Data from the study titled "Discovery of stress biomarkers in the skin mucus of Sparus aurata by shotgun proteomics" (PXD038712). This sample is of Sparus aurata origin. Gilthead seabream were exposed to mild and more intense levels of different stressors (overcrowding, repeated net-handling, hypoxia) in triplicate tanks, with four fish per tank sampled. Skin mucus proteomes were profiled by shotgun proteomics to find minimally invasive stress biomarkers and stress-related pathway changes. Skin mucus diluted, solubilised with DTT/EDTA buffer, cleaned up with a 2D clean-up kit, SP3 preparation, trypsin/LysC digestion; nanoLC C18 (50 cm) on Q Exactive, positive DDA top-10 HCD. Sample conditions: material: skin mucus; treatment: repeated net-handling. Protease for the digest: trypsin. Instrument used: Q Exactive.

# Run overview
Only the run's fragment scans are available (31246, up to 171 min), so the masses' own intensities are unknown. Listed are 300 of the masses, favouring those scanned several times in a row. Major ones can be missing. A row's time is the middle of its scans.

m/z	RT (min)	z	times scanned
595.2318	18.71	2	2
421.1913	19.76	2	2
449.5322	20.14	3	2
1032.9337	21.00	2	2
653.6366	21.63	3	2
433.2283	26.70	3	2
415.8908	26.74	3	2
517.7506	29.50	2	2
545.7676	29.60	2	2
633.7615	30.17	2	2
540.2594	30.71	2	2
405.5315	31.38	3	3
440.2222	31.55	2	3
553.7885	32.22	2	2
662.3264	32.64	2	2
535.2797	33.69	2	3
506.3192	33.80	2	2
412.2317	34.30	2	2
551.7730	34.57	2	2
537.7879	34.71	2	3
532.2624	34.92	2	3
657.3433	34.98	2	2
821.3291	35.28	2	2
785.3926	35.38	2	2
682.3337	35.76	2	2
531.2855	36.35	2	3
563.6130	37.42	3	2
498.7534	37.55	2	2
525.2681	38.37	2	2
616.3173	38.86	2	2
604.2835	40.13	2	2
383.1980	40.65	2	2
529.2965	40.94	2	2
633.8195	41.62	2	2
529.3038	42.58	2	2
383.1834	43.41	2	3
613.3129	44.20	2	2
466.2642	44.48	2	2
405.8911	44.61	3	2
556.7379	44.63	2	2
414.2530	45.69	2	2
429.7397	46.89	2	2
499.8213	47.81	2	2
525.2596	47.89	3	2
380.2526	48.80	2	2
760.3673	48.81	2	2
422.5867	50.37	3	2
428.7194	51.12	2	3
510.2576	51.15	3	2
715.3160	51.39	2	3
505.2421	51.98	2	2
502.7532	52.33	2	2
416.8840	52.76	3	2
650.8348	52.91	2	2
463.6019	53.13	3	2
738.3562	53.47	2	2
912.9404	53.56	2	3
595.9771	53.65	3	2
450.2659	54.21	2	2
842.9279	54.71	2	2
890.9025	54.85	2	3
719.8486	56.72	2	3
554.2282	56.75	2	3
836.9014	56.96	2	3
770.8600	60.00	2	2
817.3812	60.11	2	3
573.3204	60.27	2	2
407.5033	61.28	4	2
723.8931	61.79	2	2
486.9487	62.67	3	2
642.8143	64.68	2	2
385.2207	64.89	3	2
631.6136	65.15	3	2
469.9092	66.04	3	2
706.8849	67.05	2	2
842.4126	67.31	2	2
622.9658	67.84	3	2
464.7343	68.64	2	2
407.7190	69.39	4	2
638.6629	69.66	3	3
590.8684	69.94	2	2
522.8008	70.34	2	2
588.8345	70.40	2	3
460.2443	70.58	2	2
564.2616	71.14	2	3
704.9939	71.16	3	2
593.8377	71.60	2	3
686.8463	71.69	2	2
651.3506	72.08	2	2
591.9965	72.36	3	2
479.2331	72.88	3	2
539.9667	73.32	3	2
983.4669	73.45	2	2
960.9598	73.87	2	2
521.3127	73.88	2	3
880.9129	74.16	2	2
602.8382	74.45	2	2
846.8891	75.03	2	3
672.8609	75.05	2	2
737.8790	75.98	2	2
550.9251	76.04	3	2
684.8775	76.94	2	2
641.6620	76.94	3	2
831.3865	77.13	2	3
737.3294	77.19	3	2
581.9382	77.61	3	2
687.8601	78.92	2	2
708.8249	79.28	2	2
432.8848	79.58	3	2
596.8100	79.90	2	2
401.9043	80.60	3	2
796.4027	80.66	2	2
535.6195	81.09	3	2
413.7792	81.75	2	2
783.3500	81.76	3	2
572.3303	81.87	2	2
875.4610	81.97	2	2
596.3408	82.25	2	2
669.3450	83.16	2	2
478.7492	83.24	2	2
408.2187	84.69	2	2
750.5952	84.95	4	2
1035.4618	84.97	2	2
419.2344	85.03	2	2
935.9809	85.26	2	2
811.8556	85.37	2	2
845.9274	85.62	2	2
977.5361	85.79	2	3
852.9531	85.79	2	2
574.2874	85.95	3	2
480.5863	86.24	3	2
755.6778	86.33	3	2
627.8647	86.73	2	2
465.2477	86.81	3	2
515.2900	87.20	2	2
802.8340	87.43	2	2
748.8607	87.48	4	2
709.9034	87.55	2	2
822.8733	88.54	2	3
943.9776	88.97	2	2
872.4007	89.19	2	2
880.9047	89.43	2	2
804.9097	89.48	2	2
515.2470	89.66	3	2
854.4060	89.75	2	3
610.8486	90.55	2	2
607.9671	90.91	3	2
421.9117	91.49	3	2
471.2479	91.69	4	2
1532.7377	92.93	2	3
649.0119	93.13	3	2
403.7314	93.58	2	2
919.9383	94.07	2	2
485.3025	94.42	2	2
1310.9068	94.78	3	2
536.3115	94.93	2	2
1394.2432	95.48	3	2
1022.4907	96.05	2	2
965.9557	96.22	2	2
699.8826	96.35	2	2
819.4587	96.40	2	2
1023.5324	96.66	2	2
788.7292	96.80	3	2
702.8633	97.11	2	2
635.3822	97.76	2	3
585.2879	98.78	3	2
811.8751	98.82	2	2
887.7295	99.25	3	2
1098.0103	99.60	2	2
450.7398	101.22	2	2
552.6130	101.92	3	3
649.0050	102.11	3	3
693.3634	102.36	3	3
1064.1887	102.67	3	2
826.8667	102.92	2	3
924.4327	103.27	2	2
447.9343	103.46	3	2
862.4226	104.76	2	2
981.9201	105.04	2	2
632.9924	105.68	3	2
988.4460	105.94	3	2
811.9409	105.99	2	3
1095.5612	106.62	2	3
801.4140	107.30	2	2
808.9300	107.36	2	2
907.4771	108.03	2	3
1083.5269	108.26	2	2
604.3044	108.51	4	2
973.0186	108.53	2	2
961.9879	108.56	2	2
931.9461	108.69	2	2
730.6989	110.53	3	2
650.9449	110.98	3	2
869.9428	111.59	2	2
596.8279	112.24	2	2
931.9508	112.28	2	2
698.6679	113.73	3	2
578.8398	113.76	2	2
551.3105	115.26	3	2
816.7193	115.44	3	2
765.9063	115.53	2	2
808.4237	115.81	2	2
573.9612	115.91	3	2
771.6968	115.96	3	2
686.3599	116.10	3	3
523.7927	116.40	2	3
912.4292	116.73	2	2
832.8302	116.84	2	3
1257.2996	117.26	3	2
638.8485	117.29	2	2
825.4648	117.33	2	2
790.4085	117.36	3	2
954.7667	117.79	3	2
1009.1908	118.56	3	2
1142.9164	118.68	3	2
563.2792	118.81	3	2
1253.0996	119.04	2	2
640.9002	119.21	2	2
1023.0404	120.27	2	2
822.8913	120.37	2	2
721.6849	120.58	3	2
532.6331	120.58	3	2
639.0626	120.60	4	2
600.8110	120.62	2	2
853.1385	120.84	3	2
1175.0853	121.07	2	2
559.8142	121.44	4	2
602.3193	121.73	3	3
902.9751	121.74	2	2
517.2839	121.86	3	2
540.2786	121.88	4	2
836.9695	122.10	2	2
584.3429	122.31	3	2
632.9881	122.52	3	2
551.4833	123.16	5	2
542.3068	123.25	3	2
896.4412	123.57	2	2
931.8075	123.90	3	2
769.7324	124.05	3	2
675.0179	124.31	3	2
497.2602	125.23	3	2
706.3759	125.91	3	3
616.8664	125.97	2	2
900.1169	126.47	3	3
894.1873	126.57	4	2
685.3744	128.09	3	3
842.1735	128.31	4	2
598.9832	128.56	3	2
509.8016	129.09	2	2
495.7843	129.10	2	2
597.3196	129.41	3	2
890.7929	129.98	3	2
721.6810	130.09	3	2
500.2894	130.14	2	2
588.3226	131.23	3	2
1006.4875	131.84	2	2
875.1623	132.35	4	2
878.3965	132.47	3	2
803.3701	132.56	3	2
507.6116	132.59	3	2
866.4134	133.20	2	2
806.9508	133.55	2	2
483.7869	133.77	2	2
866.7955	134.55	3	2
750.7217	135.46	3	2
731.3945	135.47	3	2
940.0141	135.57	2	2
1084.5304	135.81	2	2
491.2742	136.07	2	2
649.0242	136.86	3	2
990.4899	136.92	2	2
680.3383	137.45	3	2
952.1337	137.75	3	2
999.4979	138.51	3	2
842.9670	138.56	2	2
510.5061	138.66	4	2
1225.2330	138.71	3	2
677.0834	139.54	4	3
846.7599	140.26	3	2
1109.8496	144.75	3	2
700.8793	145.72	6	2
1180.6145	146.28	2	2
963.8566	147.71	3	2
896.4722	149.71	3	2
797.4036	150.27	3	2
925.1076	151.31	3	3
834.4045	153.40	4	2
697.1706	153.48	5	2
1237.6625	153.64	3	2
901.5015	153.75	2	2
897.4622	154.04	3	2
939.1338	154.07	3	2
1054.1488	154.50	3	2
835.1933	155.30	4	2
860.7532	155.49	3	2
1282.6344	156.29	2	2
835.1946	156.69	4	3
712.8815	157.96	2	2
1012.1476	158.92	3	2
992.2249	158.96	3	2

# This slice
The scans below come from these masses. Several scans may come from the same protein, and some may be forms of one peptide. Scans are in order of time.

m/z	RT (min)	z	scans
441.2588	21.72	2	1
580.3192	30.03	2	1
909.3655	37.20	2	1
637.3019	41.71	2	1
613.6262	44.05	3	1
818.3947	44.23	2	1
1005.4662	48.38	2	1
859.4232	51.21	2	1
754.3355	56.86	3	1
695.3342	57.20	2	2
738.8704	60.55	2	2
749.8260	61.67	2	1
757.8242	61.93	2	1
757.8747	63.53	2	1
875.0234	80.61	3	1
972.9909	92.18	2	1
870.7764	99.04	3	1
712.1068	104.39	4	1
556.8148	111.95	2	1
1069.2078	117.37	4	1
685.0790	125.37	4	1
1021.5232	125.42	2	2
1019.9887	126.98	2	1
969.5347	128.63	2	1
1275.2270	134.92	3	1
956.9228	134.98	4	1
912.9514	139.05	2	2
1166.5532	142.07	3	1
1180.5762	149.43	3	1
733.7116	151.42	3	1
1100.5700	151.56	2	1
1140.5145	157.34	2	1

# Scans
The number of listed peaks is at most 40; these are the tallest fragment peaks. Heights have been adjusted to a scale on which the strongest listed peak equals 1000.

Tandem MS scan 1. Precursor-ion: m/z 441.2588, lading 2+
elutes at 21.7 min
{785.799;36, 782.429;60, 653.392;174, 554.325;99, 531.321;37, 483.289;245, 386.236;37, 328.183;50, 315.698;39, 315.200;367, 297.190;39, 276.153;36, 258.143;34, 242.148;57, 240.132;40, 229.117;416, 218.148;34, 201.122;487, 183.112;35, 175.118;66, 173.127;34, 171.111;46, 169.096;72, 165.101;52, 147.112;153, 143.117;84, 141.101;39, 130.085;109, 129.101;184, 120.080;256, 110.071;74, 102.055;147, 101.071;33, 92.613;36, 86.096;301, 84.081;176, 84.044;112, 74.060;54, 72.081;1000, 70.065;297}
Ions assigned: {"147.112": "y_1", "218.148": "y_2", "315.200": "y_3", "386.236": "y_4", "483.289": "y_5", "242.148": "y_5^2", "554.325": "y_6", "653.392": "y_7", "782.429": "y_8", "229.117": "b_2", "328.183": "b_3", "129.101": "y_1-18", "130.085": "y_1-17", "297.190": "y_3-18", "201.122": "a_2", "141.101": "int. AP-28", "143.117": "int. VA-28", "169.096": "int. AP", "171.111": "int. VA", "240.132": "int. APA", "70.065": "imm. P", "72.081": "imm. V", "84.044": "imm. E-18", "84.081": "imm. K-17", "102.055": "imm. E"}
Top hit: VEVAPAPAK
Assignment confidence: near certain, 99%
Alternative assignments: nothing close

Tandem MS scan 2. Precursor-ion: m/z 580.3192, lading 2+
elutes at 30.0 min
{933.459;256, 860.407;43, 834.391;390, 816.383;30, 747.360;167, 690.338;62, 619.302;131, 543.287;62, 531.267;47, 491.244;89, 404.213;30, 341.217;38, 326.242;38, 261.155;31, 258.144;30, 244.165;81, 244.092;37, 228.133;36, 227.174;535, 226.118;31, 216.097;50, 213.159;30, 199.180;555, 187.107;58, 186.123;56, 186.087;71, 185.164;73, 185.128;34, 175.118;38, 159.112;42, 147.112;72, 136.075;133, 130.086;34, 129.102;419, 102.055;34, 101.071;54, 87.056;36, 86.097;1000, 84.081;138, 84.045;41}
Ions assigned: {"147.112": "y_1", "404.213": "y_3", "491.244": "y_4", "619.302": "y_6", "690.338": "y_7", "747.360": "y_8", "834.391": "y_9", "933.459": "y_10", "227.174": "b_2", "326.242": "b_3", "129.102": "y_1-18", "130.086": "y_1-17", "258.144": "y_2-18", "816.383": "y_9-18", "199.180": "a_2", "159.112": "int. VS-28", "185.164": "int. LV-28", "186.087": "int. GAG", "187.107": "int. VS", "213.159": "int. LV", "216.097": "int. SQ", "84.045": "imm. E-18", "84.081": "imm. K-17", "86.097": "imm. L/I", "101.071": "imm. Q", "102.055": "imm. E"}
Top hit: LLVSGAGASQEK
Assignment confidence: near certain, 99%
Alternative assignments: nothing close

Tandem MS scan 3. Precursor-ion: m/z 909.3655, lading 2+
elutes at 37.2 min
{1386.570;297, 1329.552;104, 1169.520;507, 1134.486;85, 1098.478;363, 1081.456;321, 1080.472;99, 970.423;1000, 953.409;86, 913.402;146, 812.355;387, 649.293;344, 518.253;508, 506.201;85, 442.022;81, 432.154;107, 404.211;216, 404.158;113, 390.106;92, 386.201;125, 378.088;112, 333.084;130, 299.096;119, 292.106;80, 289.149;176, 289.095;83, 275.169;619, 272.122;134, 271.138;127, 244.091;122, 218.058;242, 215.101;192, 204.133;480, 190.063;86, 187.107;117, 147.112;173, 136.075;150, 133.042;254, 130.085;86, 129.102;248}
Ions assigned: {"147.112": "y_1", "204.133": "y_2", "275.169": "y_3", "404.211": "y_4", "518.253": "y_5", "649.293": "y_6", "812.355": "y_7", "913.402": "y_8", "970.423": "y_9", "1098.478": "y_10", "1169.520": "y_11", "1329.552": "y_12", "1386.570": "y_13", "215.101": "b_2", "272.122": "b_3", "432.154": "b_4", "129.102": "y_1-18", "130.085": "y_1-17", "386.201": "y_4-18", "1080.472": "y_10-18", "1081.456": "y_10-17", "187.107": "a_2", "404.158": "a_4", "190.063": "int. GC(+57.02)-28", "218.058": "int. GC(+57.02)", "244.091": "int. NE", "289.095": "int. GC(+57.02)A", "333.084": "int. DGC(+57.02)", "378.088": "int. C(+57.02)GC(+57.02)", "390.106": "int. DGC(+57.02)G", "133.042": "imm. C(cam)", "136.075": "imm. Y"}
Top hit: VDGC(+57.02)GC(+57.02)AQGTYMNEAGK
Assignment confidence: near certain, 99%
Alternative assignments: nothing close

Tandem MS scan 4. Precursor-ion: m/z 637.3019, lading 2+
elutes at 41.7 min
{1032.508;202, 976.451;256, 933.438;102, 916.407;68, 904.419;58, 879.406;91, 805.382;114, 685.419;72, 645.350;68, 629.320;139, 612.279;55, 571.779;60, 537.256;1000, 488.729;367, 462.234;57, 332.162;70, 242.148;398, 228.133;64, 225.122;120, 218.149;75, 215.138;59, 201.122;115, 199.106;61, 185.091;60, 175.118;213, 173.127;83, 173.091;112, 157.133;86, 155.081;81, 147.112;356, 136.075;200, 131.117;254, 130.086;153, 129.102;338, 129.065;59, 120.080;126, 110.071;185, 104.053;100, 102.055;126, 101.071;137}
Ions assigned: {"147.112": "y_1", "462.234": "y_4", "879.406": "y_8", "976.451": "y_9", "488.729": "y_9^2", "537.256": "y_10^2", "129.102": "y_1-18", "130.086": "y_1-17", "173.091": "a_2", "612.279": "int. PPGSIC(+57.02)", "102.055": "imm. E", "104.053": "imm. M"}
Top hit: AEPPGSIC(+57.02)PSMK
Assignment confidence: very likely, 90%
Alternative assignments: nothing close
Probable co-eluting peptide: LQVQC(+57.02)ANIEAK, charge 2, m/z 637.33; its peaks: y_2 218.149, b_2 242.148, y_6 645.350, y_7 805.382, y_8 933.438, y_9 1032.508

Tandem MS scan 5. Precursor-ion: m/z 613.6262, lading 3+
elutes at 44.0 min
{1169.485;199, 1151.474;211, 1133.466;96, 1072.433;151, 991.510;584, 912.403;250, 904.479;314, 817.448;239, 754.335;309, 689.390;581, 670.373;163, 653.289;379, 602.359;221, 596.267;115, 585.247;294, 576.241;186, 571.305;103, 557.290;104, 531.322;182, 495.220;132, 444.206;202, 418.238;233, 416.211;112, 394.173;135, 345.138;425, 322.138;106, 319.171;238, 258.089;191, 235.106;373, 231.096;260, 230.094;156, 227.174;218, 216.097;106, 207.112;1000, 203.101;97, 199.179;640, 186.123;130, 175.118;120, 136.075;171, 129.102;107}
Ions assigned: {"394.173": "y_3", "495.220": "y_4", "596.267": "y_5", "653.289": "y_6", "754.335": "y_7", "912.403": "y_9", "1072.433": "y_10", "1169.485": "y_11", "585.247": "y_11^2", "227.174": "b_2", "571.305": "b_5", "670.373": "b_6", "129.102": "y_1-18", "1151.474": "y_11-18", "576.241": "y_11-18^2", "199.179": "a_2", "345.138": "int. TEN", "444.206": "int. TENV"}
Top hit: IITENVPC(+57.02)GTTGTTC(+57.02)SK
Assignment confidence: near certain, 99%
Alternative assignments: nothing close
Probable co-eluting peptide: SFSSQSAIVGSR, charge 2, m/z 613.31; its peaks: y_1 175.118, b_2 235.106, y_3 319.171, b_3 322.138, y_4 418.238, y_5 531.322, y_6 602.359, y_7 689.390, y_8 817.448, y_9 904.479, y_10 991.510

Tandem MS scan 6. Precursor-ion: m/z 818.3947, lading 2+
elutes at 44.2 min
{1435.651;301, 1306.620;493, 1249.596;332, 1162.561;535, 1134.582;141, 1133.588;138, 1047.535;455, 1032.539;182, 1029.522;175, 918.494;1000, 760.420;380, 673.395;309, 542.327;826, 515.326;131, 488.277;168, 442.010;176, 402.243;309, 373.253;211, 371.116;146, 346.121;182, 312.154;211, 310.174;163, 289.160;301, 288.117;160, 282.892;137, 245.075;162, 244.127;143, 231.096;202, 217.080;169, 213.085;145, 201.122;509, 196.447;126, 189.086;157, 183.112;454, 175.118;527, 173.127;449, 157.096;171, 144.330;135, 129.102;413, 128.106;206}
Ions assigned: {"175.118": "y_1", "289.160": "y_2", "402.243": "y_3", "515.326": "y_4", "673.395": "y_6", "760.420": "y_7", "918.494": "y_9", "1047.535": "y_10", "1162.561": "y_11", "1249.596": "y_12", "1306.620": "y_13", "1435.651": "y_14", "201.122": "b_2", "1029.522": "y_10-18", "183.112": "b_2-18", "312.154": "b_3-18", "173.127": "a_2", "213.085": "int. TE-18", "217.080": "int. DE-28", "231.096": "int. TE", "245.075": "int. DE", "288.117": "int. TEG", "346.121": "int. DET"}
Top hit: VTEGSDETGSGTLLNR
Assignment confidence: near certain, 99%
Alternative assignments: nothing close

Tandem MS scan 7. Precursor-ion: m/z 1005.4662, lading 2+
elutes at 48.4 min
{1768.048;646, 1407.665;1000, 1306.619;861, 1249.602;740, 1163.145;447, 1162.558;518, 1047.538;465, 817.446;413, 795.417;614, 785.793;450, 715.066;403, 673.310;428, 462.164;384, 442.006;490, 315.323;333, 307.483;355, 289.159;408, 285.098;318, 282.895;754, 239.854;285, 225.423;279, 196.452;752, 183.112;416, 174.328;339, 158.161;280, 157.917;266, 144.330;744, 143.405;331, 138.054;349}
Ions assigned: {"289.159": "y_2", "817.446": "y_8", "1047.538": "y_10", "1162.558": "y_11", "1249.602": "y_12", "1306.619": "y_13", "1407.665": "y_14", "183.112": "b_2-18"}
Top hit: VTEGSETGSDETGSGTLLNR
Assignment confidence: very likely, 90%
Alternative assignments: nothing close

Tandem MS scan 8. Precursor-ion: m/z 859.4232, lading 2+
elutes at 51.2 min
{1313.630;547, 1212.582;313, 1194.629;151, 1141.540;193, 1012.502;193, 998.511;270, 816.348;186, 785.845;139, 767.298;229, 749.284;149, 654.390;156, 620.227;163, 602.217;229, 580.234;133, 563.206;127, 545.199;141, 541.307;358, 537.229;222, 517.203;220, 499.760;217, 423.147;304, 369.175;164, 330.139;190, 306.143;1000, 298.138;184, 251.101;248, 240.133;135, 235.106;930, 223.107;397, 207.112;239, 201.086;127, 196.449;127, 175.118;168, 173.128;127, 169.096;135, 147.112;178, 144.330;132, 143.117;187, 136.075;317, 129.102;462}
Ions assigned: {"147.112": "y_1", "541.307": "y_5", "654.390": "y_6", "1012.502": "y_9", "1141.540": "y_10", "1212.582": "y_11", "1313.630": "y_12", "235.106": "b_2", "306.143": "b_3", "129.102": "y_1-18", "207.112": "a_2", "201.086": "int. AE", "136.075": "imm. Y"}
Top hit: YAAVTAENDEIGSHIK
Assignment confidence: near certain, 99%
Alternative assignments: nothing close

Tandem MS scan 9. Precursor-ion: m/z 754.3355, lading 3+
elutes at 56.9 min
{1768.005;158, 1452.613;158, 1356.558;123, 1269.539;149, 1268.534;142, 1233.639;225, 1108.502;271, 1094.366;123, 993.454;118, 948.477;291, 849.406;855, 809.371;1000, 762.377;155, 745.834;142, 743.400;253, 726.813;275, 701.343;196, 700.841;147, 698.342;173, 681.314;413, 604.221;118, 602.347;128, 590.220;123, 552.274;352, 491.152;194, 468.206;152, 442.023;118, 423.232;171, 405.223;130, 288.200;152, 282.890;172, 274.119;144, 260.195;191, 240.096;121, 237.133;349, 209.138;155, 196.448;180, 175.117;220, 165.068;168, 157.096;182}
Ions assigned: {"260.195": "y_2", "602.347": "y_5", "762.377": "y_6", "849.406": "y_7", "948.477": "y_8", "1108.502": "y_9", "1268.534": "y_10", "1452.613": "y_12", "726.813": "y_12^2", "237.133": "b_2", "423.232": "b_4", "552.274": "b_5", "681.314": "b_6", "809.371": "b_7", "993.454": "b_9", "405.223": "b_4-18", "209.138": "a_2", "491.152": "int. SC(+57.02)QD", "604.221": "int. PSC(+57.02)C(+57.02)V", "1269.539": "y_10 iso1"}
Top hit: HVSVEEQPSC(+57.02)C(+57.02)VSC(+57.02)QDVLK
Assignment confidence: near certain, 99%
Alternative assignments: nothing close

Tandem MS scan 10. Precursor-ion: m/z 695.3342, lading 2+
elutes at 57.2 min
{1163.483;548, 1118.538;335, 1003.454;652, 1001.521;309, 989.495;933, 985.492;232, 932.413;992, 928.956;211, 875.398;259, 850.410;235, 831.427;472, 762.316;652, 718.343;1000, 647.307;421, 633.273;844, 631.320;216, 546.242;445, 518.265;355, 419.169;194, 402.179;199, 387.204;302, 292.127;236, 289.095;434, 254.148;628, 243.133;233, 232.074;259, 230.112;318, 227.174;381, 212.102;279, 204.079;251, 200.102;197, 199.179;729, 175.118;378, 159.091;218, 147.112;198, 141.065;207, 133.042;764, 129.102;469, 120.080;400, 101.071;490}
Ions assigned: {"175.118": "y_1", "546.242": "y_4", "633.273": "y_5", "762.316": "y_6", "875.398": "y_7", "932.413": "y_8", "1003.454": "y_9", "1163.483": "y_10", "227.174": "b_2", "387.204": "b_3", "199.179": "a_2", "289.095": "int. C(+57.02)AG", "402.179": "int. LC(+57.02)AG", "133.042": "imm. C(cam)"}
Top hit: LLC(+57.02)AGLESPNC(+57.02)R
Assignment confidence: near certain, 99%
Alternative assignments: nothing close

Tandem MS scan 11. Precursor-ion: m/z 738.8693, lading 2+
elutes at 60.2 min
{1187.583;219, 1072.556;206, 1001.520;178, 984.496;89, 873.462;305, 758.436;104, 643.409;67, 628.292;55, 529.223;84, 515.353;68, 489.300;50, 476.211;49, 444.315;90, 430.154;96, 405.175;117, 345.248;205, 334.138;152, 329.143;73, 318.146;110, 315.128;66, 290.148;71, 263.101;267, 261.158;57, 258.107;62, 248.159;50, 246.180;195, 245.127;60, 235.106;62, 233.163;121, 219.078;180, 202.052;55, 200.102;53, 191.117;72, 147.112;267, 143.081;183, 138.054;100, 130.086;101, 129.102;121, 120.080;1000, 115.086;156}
Ions assigned: {"147.112": "y_1", "246.180": "y_2", "345.248": "y_3", "444.315": "y_4", "515.353": "y_5", "643.409": "y_6", "758.436": "y_7", "873.462": "y_8", "1001.520": "y_9", "1072.556": "y_10", "1187.583": "y_11", "143.081": "b_2", "290.148": "b_3", "405.175": "b_4", "476.211": "b_5", "129.102": "y_1-18", "130.086": "y_1-17", "984.496": "y_9-17", "115.086": "a_2", "200.102": "int. AQ", "235.106": "int. FD-28", "263.101": "int. FD", "315.128": "int. DAQ", "334.138": "int. AFD", "430.154": "int. DAQD", "120.080": "imm. F"}
Top hit: AAFDAQDDQAVVVK
Assignment confidence: near certain, 99%
Alternative assignments: nothing close

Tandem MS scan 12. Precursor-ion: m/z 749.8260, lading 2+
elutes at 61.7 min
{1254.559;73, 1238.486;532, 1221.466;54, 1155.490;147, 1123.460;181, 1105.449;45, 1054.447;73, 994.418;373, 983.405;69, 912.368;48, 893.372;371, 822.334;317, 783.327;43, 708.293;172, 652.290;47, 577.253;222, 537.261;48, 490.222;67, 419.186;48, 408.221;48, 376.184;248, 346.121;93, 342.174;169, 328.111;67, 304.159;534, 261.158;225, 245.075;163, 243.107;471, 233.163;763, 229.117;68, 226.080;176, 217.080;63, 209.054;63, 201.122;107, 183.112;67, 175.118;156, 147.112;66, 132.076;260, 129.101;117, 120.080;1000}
Ions assigned: {"175.118": "y_1", "304.159": "y_2", "419.186": "y_3", "490.222": "y_4", "577.253": "y_5", "708.293": "y_6", "822.334": "y_7", "893.372": "y_8", "994.418": "y_9", "1123.460": "y_10", "1238.486": "y_11", "261.158": "b_2", "376.184": "b_3", "1105.449": "y_10-18", "1221.466": "y_11-17", "233.163": "a_2", "201.122": "int. LD-28", "217.080": "int. DE-28", "229.117": "int. LD", "245.075": "int. DE", "328.111": "int. DET-18", "346.121": "int. DET", "120.080": "imm. F"}
Top hit: FLDETANMSADER
Assignment confidence: near certain, 99%
Alternative assignments: nothing close

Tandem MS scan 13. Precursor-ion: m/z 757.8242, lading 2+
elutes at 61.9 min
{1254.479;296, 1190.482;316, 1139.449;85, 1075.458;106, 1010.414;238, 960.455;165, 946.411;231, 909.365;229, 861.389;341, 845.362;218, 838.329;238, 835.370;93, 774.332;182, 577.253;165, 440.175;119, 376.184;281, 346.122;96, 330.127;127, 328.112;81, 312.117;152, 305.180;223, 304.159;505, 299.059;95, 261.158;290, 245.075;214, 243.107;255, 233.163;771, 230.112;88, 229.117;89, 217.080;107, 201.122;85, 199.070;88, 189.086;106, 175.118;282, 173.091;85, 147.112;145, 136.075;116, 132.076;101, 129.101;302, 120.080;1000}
Relative to scan 12, the neutral mass is about 16.00 Da heavier. The peaks in common include scan 12's b_2, b_3, y_1, y_2 and y_5. Moved by the same mass: scan 12's y_7 to 838.329, y_8 to 909.365, y_9 to 1010.414, y_10 to 1139.449, y_11 to 1254.479.
Ions assigned: {"175.118": "y_1", "304.159": "y_2", "577.253": "y_5", "838.329": "y_7", "909.365": "y_8", "1010.414": "y_9", "1139.449": "y_10", "1254.479": "y_11", "261.158": "b_2", "376.184": "b_3", "774.332": "y_7-64", "845.362": "y_8-64", "946.411": "y_9-64", "1075.458": "y_10-64", "1190.482": "y_11-64", "233.163": "a_2", "173.091": "int. TA", "201.122": "int. LD-28", "217.080": "int. DE-28", "229.117": "int. LD", "245.075": "int. DE", "328.112": "int. DET-18", "346.122": "int. DET", "120.080": "imm. F"}
Top hit: FLDETANM(+15.99)SADER
Assignment confidence: near certain, 99%
Alternative assignments: nothing close

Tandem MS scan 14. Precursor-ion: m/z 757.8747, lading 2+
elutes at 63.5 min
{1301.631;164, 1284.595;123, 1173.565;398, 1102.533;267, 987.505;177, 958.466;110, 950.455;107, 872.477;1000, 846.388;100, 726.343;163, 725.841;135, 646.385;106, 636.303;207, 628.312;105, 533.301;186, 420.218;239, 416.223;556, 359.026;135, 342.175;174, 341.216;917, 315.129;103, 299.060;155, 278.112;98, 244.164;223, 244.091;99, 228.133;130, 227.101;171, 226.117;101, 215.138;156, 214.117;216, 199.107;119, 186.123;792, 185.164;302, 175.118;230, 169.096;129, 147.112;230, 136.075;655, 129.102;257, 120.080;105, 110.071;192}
Ions assigned: {"175.118": "y_1", "420.218": "y_4", "533.301": "y_5", "646.385": "y_6", "872.477": "y_8", "987.505": "y_9", "1102.533": "y_10", "1173.565": "y_11", "1301.631": "y_12", "214.117": "b_2", "342.175": "b_3", "1284.595": "y_12-17", "186.123": "a_2", "199.107": "int. PE-28", "215.138": "int. LT", "227.101": "int. PE", "228.133": "int. VQ", "315.129": "int. QAD"}
Top hit: NVQADDPELLTSGR
Assignment confidence: near certain, 99%
Alternative assignments: nothing close

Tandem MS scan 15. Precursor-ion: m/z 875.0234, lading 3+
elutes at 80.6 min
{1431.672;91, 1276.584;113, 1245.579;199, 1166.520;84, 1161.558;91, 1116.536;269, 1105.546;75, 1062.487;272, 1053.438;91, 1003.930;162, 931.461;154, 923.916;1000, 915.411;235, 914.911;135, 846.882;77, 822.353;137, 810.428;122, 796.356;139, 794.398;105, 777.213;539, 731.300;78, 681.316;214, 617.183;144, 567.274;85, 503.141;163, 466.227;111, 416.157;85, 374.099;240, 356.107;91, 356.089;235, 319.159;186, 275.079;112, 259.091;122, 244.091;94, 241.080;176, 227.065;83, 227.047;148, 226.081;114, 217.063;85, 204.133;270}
Ions assigned: {"204.133": "y_2", "319.159": "y_3", "466.227": "y_4", "567.274": "y_5", "681.316": "y_6", "794.398": "y_7", "931.461": "y_8", "1116.536": "y_11", "1245.579": "y_12", "1431.672": "y_14", "796.356": "y_15^2", "846.882": "y_16^2", "923.916": "y_18^2", "1003.930": "y_19^2", "374.099": "b_3", "503.141": "b_4", "617.183": "b_5", "777.213": "b_6", "914.911": "y_18-18^2", "915.411": "y_18-17^2", "227.047": "b_2-18", "356.089": "b_3-18", "217.063": "a_2", "226.081": "int. EN-18", "241.080": "int. EE-18", "244.091": "int. EN", "259.091": "int. EE", "275.079": "int. NC(+57.02)", "416.157": "int. C(+57.02)PGT"}
Top hit: C(+39.99)TEENC(+57.02)PGTC(+57.02)SVEGGAHINTFDGK
Assignment confidence: likely, 75%
Alternative assignments: nothing close

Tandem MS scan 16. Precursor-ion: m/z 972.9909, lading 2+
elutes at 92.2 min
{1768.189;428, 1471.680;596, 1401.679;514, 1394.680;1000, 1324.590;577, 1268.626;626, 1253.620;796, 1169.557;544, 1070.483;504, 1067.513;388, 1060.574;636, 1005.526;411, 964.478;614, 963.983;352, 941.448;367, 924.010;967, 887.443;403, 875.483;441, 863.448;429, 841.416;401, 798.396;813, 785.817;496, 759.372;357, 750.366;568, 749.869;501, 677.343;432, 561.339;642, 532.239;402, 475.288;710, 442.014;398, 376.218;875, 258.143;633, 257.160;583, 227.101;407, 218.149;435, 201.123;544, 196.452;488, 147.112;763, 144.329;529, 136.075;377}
Ions assigned: {"147.112": "y_1", "376.218": "y_3", "475.288": "y_4", "677.343": "y_6", "875.483": "y_8", "201.123": "b_2", "941.448": "b_8", "1070.483": "b_9", "1169.557": "b_10", "1268.626": "b_11", "257.160": "y_2-18", "258.143": "y_2-17", "749.869": "y_13-18^2", "750.366": "y_13-17^2", "963.983": "prec-18^2", "964.478": "prec-17^2"}
Top hit: LSLDFNNHEVVSDVTQK
Assignment confidence: near certain, 99%
Alternative assignments: nothing close

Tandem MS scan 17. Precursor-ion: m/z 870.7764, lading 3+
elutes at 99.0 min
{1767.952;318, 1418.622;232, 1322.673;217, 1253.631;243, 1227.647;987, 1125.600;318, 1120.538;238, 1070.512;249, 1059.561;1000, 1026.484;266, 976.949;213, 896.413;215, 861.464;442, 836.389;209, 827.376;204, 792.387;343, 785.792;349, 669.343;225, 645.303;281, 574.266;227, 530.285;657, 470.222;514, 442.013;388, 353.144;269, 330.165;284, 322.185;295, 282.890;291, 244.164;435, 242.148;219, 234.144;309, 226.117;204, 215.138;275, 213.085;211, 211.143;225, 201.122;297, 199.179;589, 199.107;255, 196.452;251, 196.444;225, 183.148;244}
Ions assigned: {"244.164": "y_2", "861.464": "y_8", "1059.561": "y_10", "530.285": "y_10^2", "1227.647": "y_12", "470.222": "b_5", "353.144": "b_4-18", "1120.538": "b_11-18", "330.165": "int. LDT", "669.343": "int. PLELDT"}
Top hit: EGSPVPLELDTSSAPAPTSTTVTQPK
Assignment confidence: toss-up, 60%
Alternative assignments: nothing close

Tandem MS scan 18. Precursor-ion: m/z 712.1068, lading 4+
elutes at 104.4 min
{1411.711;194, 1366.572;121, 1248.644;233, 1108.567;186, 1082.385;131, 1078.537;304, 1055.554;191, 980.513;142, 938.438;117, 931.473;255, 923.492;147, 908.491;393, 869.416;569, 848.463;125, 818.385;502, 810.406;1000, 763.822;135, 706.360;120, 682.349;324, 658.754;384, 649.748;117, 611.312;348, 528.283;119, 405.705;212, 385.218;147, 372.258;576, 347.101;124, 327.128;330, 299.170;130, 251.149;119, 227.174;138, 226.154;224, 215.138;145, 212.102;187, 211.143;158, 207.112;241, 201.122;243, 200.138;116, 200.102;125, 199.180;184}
Ions assigned: {"372.258": "y_3", "818.385": "y_7", "931.473": "y_8", "1078.537": "y_9", "1248.644": "y_11", "1411.711": "y_12", "706.360": "y_12^2", "869.416": "y_15^2", "385.218": "b_3", "611.312": "b_5", "682.349": "b_6", "810.406": "b_7", "405.705": "b_7^2", "923.492": "b_8", "980.513": "b_9", "1108.567": "b_10", "200.102": "int. AQ", "201.122": "int. LS", "212.102": "int. PN", "226.154": "int. PK", "299.170": "int. QLG", "327.128": "int. PND"}
Top hit: ERVPEAQLGQPNDYGLFLSDEDPKK
Assignment confidence: near certain, 99%
Alternative assignments: nothing close

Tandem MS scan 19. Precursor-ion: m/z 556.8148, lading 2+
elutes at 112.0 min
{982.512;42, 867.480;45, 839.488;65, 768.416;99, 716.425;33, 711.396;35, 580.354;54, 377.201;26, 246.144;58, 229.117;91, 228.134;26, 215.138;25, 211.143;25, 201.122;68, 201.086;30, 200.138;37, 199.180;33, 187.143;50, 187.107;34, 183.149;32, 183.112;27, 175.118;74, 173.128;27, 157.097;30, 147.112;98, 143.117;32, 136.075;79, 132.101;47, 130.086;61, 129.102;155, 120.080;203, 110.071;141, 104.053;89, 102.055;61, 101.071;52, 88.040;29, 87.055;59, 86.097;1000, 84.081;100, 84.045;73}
Ions assigned: {"132.101": "y_1", "246.144": "y_2", "580.354": "b_5", "711.396": "b_6", "768.416": "b_7", "867.480": "b_8", "228.134": "y_2-18", "229.117": "y_2-17", "839.488": "a_8", "129.102": "int. GV-28", "157.097": "int. GV", "86.097": "imm. L/I", "87.055": "imm. N", "104.053": "imm. M"}
Top hit: RPVNIMGVNI
Assignment confidence: near certain, 99%
Alternative assignments: nothing close

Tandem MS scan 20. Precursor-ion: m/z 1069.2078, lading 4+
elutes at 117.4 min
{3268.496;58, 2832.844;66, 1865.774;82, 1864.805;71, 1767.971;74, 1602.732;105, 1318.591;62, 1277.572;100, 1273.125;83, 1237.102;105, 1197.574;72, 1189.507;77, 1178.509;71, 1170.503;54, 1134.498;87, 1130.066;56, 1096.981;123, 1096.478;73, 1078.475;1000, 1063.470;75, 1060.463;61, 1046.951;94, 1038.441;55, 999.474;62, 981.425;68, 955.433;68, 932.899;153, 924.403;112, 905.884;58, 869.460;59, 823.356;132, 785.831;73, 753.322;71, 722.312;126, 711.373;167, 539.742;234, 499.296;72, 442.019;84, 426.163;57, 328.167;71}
Ions assigned: {"722.312": "y_6", "823.356": "y_7", "924.403": "y_8", "981.425": "y_9", "1078.475": "y_10", "539.742": "y_10^2", "1277.572": "y_12", "1318.591": "b_14", "1060.463": "y_10-18", "1189.507": "y_11-17", "426.163": "int. YFD"}
Top hit: QGALSC(+57.02)SGGTKPSSPSC(+57.02)M(+15.99)APM(+15.99)VYFDC(+57.02)STAQPGTTGTEC(+57.02)QK
Assignment confidence: toss-up, 60%
Alternative assignments: nothing close

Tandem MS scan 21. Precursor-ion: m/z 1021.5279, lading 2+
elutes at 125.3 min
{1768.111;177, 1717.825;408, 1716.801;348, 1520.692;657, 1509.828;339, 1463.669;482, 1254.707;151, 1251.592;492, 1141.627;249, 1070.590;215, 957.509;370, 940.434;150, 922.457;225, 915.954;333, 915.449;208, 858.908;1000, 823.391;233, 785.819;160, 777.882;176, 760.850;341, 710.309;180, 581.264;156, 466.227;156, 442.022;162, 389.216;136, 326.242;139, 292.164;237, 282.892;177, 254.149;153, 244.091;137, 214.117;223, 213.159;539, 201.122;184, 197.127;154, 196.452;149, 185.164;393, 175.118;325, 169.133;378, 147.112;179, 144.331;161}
Ions assigned: {"175.118": "y_1", "581.264": "y_4", "710.309": "y_5", "823.391": "y_6", "922.457": "y_7", "1251.592": "y_11", "1463.669": "y_13", "1520.692": "y_14", "760.850": "y_14^2", "1716.801": "y_16", "858.908": "y_16^2", "915.449": "y_17^2", "213.159": "b_2", "326.242": "b_3", "185.164": "a_2", "169.133": "int. PV-28", "197.127": "int. PV", "254.149": "int. PVG", "466.227": "int. PVGPD", "915.954": "y_17^2 iso1"}
Top hit: LVLPVGPDGGSQVLEQYDR
Assignment confidence: near certain, 99%
Alternative assignments: nothing close

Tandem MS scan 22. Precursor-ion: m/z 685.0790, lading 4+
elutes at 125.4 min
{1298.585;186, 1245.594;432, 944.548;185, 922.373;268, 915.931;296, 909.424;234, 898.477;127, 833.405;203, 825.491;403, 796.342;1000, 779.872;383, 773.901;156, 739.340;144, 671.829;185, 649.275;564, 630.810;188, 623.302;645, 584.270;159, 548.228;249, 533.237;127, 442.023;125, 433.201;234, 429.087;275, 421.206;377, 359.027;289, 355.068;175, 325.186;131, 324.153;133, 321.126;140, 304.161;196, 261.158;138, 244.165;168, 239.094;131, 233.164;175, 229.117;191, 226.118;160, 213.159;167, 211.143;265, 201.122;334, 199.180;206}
Ions assigned: {"304.161": "y_2", "433.201": "y_3", "548.228": "y_4", "649.275": "y_5", "796.342": "y_6", "909.424": "y_7", "1298.585": "y_10", "211.143": "b_2", "1245.594": "b_11", "623.302": "b_11^2", "671.829": "b_12^2", "833.405": "b_15^2", "233.164": "int. LF-28", "261.158": "int. LF", "324.153": "int. PPE", "421.206": "int. PPPE", "584.270": "int. PPPEY"}
Top hit: IPLPGHHESYNPPPEYLFTDEER
Assignment confidence: near certain, 99%
Alternative assignments: nothing close

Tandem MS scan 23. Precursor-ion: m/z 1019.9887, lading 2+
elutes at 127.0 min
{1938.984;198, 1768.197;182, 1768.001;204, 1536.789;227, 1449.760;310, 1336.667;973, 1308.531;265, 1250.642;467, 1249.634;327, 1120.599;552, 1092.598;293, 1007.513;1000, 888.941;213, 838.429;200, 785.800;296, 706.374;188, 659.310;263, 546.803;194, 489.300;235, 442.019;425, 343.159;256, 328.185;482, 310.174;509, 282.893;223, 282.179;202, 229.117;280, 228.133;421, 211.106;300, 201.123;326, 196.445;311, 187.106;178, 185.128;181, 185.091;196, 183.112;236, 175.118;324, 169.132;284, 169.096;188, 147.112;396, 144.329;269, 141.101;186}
Ions assigned: {"147.112": "y_1", "489.300": "y_5", "1007.513": "y_10", "1120.599": "y_11", "1249.634": "y_12", "1336.667": "y_13", "1449.760": "y_14", "1536.789": "y_15", "228.133": "b_2", "343.159": "b_3", "211.106": "b_2-17", "1250.642": "y_12 iso1"}
Top hit: LNDC(+57.02)SLSEISC(+57.02)ASLASALK
Assignment confidence: near certain, 99%
Alternative assignments: nothing close

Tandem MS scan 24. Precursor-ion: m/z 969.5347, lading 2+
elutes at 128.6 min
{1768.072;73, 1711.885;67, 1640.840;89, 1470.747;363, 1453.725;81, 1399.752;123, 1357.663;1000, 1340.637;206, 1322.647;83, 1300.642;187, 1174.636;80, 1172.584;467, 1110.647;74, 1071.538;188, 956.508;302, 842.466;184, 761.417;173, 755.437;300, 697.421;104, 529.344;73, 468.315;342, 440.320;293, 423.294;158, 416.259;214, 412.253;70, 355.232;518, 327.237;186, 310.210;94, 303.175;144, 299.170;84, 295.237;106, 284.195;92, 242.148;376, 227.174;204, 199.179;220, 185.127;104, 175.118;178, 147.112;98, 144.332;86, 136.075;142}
Ions assigned: {"175.118": "y_1", "303.175": "y_2", "416.259": "y_3", "529.344": "y_4", "755.437": "y_6", "842.466": "y_7", "956.508": "y_8", "1071.538": "y_9", "1172.584": "y_10", "1300.642": "y_11", "1357.663": "y_12", "1470.747": "y_13", "1640.840": "y_15", "1711.885": "y_16", "227.174": "b_2", "355.232": "b_4", "468.315": "b_5", "1340.637": "y_12-17", "1453.725": "y_13-17", "199.179": "a_2", "327.237": "a_4", "440.320": "a_5", "185.127": "int. LA", "242.148": "int. IQ", "284.195": "int. GLL", "299.170": "int. LGQ", "412.253": "int. LLGQ"}
Top hit: LLAGLLGQTDNSPEIIQR
Assignment confidence: toss-up, 50%
Alternative assignments: LLAGLLGQTDNSPELIQR, toss-up, 50%
Leucine and isoleucine cannot be told apart here.

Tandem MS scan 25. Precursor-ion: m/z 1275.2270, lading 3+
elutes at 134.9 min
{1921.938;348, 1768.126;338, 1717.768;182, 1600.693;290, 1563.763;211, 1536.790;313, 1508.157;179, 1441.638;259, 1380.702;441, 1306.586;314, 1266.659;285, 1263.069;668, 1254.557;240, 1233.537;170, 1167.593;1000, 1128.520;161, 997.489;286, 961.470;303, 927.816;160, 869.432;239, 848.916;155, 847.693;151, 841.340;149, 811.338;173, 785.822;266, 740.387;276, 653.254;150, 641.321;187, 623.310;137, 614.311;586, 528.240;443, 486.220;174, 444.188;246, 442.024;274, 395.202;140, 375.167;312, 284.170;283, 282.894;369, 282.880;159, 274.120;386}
Ions assigned: {"284.170": "y_2", "528.240": "y_4", "641.321": "y_5", "740.387": "y_6", "869.432": "y_7", "997.489": "y_8", "1167.593": "y_10", "1266.659": "y_11", "1380.702": "y_12", "1536.790": "y_14", "848.916": "y_15^2", "1921.938": "y_17", "961.470": "y_17^2", "1128.520": "y_20^2", "1263.069": "y_23^2", "1306.586": "y_24^2", "274.120": "b_2", "375.167": "b_3", "811.338": "b_6", "395.202": "y_3-18", "623.310": "y_5-18", "1254.557": "y_23-17^2", "444.188": "b_4-18"}
Top hit: C(+57.02)ITSYWDQSASPGDSSC(+57.02)PQC(+57.02)GVNVGLQEVLDEHK
Assignment confidence: near certain, 99%
Alternative assignments: nothing close

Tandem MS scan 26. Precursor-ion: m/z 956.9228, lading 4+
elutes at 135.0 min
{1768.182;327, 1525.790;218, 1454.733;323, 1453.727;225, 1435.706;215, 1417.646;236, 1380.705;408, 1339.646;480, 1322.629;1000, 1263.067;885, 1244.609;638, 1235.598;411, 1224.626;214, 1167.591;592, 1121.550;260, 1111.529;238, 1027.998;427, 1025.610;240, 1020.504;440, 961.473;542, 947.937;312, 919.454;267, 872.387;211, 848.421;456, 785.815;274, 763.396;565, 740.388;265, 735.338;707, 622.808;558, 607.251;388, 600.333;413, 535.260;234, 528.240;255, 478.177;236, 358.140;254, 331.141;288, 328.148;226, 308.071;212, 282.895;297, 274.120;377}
Ions assigned: {"528.240": "y_4", "740.388": "y_6", "1167.591": "y_10", "1380.705": "y_12", "961.473": "y_17^2", "1263.067": "y_23^2", "274.120": "b_2", "607.251": "b_5-18"}
Top hit: C(+57.02)ITSYWDQSASPGDSSC(+57.02)PQC(+57.02)GVNVGLQEVLDEHK with an M+1 precursor
Assignment confidence: toss-up, 60%
Alternative assignments: nothing close

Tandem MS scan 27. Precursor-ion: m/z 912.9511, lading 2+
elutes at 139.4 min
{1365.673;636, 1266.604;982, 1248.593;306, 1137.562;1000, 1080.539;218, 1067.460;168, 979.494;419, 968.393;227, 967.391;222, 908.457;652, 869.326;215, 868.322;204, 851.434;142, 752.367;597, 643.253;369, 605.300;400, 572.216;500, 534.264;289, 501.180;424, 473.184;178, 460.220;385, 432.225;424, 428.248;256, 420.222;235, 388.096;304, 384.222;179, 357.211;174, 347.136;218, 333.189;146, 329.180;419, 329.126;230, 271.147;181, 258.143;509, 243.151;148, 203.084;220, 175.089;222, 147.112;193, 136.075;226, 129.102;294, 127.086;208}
Ions assigned: {"147.112": "y_1", "333.189": "y_2", "420.222": "y_3", "534.264": "y_4", "605.300": "y_5", "752.367": "y_6", "851.434": "y_7", "908.457": "y_8", "979.494": "y_9", "1080.539": "y_10", "1137.562": "y_11", "1266.604": "y_12", "1365.673": "y_13", "203.084": "b_2", "347.136": "b_4", "460.220": "b_5", "129.102": "y_1-18", "1248.593": "y_12-18", "329.126": "b_4-18", "175.089": "a_2", "432.225": "a_5", "258.143": "int. SGL", "329.180": "int. TAGV", "357.211": "int. SGLV"}
Top hit: AMSGLVEGTAGVFANSWK
Assignment confidence: near certain, 99%
Alternative assignments: nothing close

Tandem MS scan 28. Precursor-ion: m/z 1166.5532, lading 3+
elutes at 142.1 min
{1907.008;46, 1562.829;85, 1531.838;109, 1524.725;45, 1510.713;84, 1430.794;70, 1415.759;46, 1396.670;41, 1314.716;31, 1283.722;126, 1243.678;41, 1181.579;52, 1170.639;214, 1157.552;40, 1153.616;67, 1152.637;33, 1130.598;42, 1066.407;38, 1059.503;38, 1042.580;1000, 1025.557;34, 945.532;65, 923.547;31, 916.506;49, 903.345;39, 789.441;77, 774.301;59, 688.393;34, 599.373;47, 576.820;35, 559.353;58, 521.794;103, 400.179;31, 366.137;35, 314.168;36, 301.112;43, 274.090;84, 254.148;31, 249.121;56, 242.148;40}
Ions assigned: {"559.353": "y_5", "688.393": "y_6", "789.441": "y_7", "945.532": "y_9", "1042.580": "y_10", "521.794": "y_10^2", "1170.639": "y_11", "1283.722": "y_12", "1430.794": "y_13", "1531.838": "y_14", "301.112": "b_4", "400.179": "b_5", "774.301": "b_8", "903.345": "b_9", "1066.407": "b_10", "1025.557": "y_10-17", "1152.637": "y_11-18", "1153.616": "y_11-17", "576.820": "y_11-18^2", "242.148": "int. QI", "249.121": "int. TF", "254.148": "int. PGV"}
Top hit: GGGEVDC(+57.02)VEYDNNTGTGQITFLQPGVTESLALR
Assignment confidence: very likely, 90%
Alternative assignments: nothing close

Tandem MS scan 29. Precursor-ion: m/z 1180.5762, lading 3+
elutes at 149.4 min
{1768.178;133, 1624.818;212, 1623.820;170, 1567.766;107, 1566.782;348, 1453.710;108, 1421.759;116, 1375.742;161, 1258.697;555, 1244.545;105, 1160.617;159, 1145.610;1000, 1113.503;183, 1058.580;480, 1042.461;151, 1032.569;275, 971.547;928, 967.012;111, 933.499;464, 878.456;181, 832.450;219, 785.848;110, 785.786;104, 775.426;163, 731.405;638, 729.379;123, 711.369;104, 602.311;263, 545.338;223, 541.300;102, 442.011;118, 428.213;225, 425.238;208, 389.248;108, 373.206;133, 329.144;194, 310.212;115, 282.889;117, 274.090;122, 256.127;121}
Ions assigned: {"389.248": "y_3", "545.338": "y_5", "775.426": "y_7", "971.547": "y_9", "1058.580": "y_10", "1145.610": "y_11", "1258.697": "y_12", "1421.759": "y_13", "1623.820": "y_15", "967.012": "y_18^2", "329.144": "b_3", "428.213": "b_4", "541.300": "b_5", "1042.461": "b_9", "1113.503": "b_10", "1244.545": "b_11", "310.212": "int. PLV", "425.238": "int. PLVD", "1624.818": "y_15 iso1"}
Top hit: NVDVLNEEEAMFESPLVDSYLSSPVTEGVITR
Assignment confidence: near certain, 99%
Alternative assignments: nothing close

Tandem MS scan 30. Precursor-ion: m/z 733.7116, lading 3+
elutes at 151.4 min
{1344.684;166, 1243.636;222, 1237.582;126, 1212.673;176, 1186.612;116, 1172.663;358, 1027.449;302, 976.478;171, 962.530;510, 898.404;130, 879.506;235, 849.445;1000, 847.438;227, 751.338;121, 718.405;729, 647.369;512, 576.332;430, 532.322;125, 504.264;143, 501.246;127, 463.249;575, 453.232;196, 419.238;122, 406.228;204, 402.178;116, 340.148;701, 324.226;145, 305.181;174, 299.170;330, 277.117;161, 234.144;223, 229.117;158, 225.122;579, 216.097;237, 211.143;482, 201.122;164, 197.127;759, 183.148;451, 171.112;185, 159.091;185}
Ions assigned: {"234.144": "y_2", "305.181": "y_3", "406.228": "y_4", "463.249": "y_5", "576.332": "y_6", "647.369": "y_7", "718.405": "y_8", "849.445": "y_9", "962.530": "y_10", "1172.663": "y_12", "171.112": "b_2", "299.170": "b_3", "501.246": "b_5", "751.338": "b_7", "898.404": "b_8", "1027.449": "b_9", "1237.582": "b_11", "183.148": "int. PL-28", "211.143": "int. PL", "277.117": "int. FE", "324.226": "int. PLI", "402.178": "int. AQMA"}
Top hit: VAQMASYFEPLIMAAIGTASK
Assignment confidence: near certain, 99%
Alternative assignments: nothing close

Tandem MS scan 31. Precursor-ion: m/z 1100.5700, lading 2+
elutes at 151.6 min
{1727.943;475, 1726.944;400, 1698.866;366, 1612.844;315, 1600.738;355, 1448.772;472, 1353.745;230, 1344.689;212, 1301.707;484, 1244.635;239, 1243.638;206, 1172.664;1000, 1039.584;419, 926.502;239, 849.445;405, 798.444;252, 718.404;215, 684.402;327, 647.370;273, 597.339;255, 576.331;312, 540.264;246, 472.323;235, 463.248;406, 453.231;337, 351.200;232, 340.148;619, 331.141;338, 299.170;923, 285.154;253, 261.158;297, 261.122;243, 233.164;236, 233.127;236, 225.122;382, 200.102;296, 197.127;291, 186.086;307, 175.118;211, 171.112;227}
Ions assigned: {"463.248": "y_5", "576.331": "y_6", "647.370": "y_7", "718.404": "y_8", "849.445": "y_9", "1172.664": "y_12", "1301.707": "y_13", "1448.772": "y_14", "1698.866": "y_16", "171.112": "b_2", "299.170": "b_3", "331.141": "int. AQM", "597.339": "int. PLIMAA"}
Top hit: VAQMASYFEPLIMAAIGTASK with an M+1 precursor
Assignment confidence: near certain, 99%
Alternative assignments: nothing close

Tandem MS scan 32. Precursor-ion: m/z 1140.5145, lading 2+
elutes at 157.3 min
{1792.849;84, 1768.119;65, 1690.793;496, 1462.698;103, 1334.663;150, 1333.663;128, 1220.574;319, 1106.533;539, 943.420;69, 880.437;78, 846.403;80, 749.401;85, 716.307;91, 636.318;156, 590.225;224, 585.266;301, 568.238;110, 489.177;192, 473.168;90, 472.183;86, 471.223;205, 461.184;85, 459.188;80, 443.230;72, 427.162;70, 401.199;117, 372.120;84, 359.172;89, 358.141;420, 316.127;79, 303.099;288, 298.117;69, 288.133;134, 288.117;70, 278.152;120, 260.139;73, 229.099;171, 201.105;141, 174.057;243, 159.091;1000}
Ions assigned: {"278.152": "y_2", "636.318": "y_5", "749.401": "y_6", "880.437": "y_7", "1106.533": "y_9", "1220.574": "y_10", "1333.663": "y_11", "1462.698": "y_12", "1690.793": "y_14", "174.057": "b_1", "303.099": "b_2", "489.177": "b_3", "590.225": "b_4", "260.139": "y_2-18", "461.184": "a_3", "201.105": "int. PM-28", "229.099": "int. PM", "288.133": "int. WT", "298.117": "int. EW-18", "316.127": "int. EW", "358.141": "int. PME", "359.172": "int. MLN", "459.188": "int. TPME", "471.223": "int. PMEI", "472.183": "int. NPEM", "585.266": "int. PMEIN", "716.307": "int. PEMLNM", "159.091": "imm. W", "1334.663": "y_11 iso1"}
Top hit: (+42.01)-MEWTPMEINPEMLNMLMK
Assignment confidence: near certain, 99%
Alternative assignments: nothing close

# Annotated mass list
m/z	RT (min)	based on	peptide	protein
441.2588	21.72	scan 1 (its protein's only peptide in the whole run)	VEVAPAPAK	H15 domain-containing protein (A0A671VCQ2) (rests on one peptide)
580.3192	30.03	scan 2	LLVSGAGASQEK	TLN1
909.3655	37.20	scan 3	VDGC(+57.02)GC(+57.02)AQGTYMNEAGK	VWFD domain-containing protein (A0A671UB16)
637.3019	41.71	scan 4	AEPPGSIC(+57.02)PSMK	NACHT domain-containing protein (A0A671XAQ4)
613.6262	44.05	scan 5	IITENVPC(+57.02)GTTGTTC(+57.02)SK	VWFD domain-containing protein (A0A671UB16)
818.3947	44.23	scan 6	VTEGSDETGSGTLLNR	a variant or close relative of NACHT domain-containing protein (A0A671XAQ4)
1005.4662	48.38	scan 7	VTEGSETGSDETGSGTLLNR	a variant or close relative of NACHT domain-containing protein (A0A671XAQ4)
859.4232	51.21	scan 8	YAAVTAENDEIGSHIK	TLN1
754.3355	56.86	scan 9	HVSVEEQPSC(+57.02)C(+57.02)VSC(+57.02)QDVLK	a variant or close relative of NACHT domain-containing protein (A0A671XAQ4)
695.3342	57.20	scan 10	LLC(+57.02)AGLESPNC(+57.02)R	a variant or close relative of NACHT domain-containing protein (A0A671XAQ4)
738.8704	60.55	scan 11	AAFDAQDDQAVVVK	TLN1
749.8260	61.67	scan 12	FLDETANMSADER	UCHL1
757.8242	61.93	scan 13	FLDETANM(+15.99)SADER	UCHL1
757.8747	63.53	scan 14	NVQADDPELLTSGR	pcmtl
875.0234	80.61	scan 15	C(+39.99)TEENC(+57.02)PGTC(+57.02)SVEGGAHINTFDGK (uncertain)	VWFD domain-containing protein (A0A671UB16), if the peptide is right
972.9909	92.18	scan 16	LSLDFNNHEVVSDVTQK	NACHT domain-containing protein (A0A671XAQ4)
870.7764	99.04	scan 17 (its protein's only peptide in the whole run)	EGSPVPLELDTSSAPAPTSTTVTQPK (uncertain)	FOXK2, if the peptide is right (rests on one peptide)
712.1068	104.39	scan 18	ERVPEAQLGQPNDYGLFLSDEDPKK	TLN1
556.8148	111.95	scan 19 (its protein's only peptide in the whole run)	RPVNIMGVNI	CDK5RAP3 (rests on one peptide)
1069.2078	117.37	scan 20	QGALSC(+57.02)SGGTKPSSPSC(+57.02)M(+15.99)APM(+15.99)VYFDC(+57.02)STAQPGTTGTEC(+57.02)QK (uncertain)	VWFD domain-containing protein (A0A671UB16), if the peptide is right
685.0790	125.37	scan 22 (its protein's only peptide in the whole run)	IPLPGHHESYNPPPEYLFTDEER	BOP1 (rests on one peptide)
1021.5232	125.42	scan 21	LVLPVGPDGGSQVLEQYDR	pcmtl
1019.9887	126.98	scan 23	LNDC(+57.02)SLSEISC(+57.02)ASLASALK	a variant or close relative of NACHT domain-containing protein (A0A671XAQ4)
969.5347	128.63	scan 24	LLAGLLGQTDNSPEIIQR (I or L uncertain)	NACHT domain-containing protein (A0A671XAQ4)
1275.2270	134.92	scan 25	C(+57.02)ITSYWDQSASPGDSSC(+57.02)PQC(+57.02)GVNVGLQEVLDEHK	NACHT domain-containing protein (A0A671XAQ4)
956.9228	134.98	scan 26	C(+57.02)ITSYWDQSASPGDSSC(+57.02)PQC(+57.02)GVNVGLQEVLDEHK with an M+1 precursor (uncertain)	NACHT domain-containing protein (A0A671XAQ4), if the peptide is right
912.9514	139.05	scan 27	AMSGLVEGTAGVFANSWK	VWFD domain-containing protein (A0A671UB16)
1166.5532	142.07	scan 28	GGGEVDC(+57.02)VEYDNNTGTGQITFLQPGVTESLALR	nmi
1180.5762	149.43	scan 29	NVDVLNEEEAMFESPLVDSYLSSPVTEGVITR	a variant or close relative of KPNA6
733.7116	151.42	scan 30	VAQMASYFEPLIMAAIGTASK	TLN1
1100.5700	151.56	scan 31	VAQMASYFEPLIMAAIGTASK with an M+1 precursor	TLN1
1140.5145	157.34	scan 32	(+42.01)-MEWTPMEINPEMLNMLMK	UCHL1

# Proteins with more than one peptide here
- Scans 2, 8, 11, 18, 30 and 31: 5 peptides of Talin 1 (TLN1, A0A671YKN7). These scans cover residues 34-58, 1703-1723, 1873-1888, 2003-2014 and 2448-2461 of its 2514 residues.
- Scans 3, 5 and 27: 3 peptides of VWFD domain-containing protein (A0A671UB16). These scans cover residues 466-483, 619-635 and 827-843 of its 1468 residues. Scans 15 and 20 may belong here too.
- Scans 4, 6, 7, 9, 10, 16, 23, 24 and 25: 9 peptides of NACHT domain-containing protein (A0A671XAQ4) or of its close relatives. Scan 26 may belong here too.
- Scans 12, 13 and 32: 2 peptides of Ubiquitin carboxyl-terminal hydrolase (UCHL1, A0A671YXK2). These scans cover residues 1-18 and 114-126 of its 220 residues.
- Scans 14 and 21: 2 peptides of Protein-L-isoaspartate O-methyltransferase (pcmtl, A0A671YL44). These scans cover residues 143-156 and 200-218 of its 284 residues.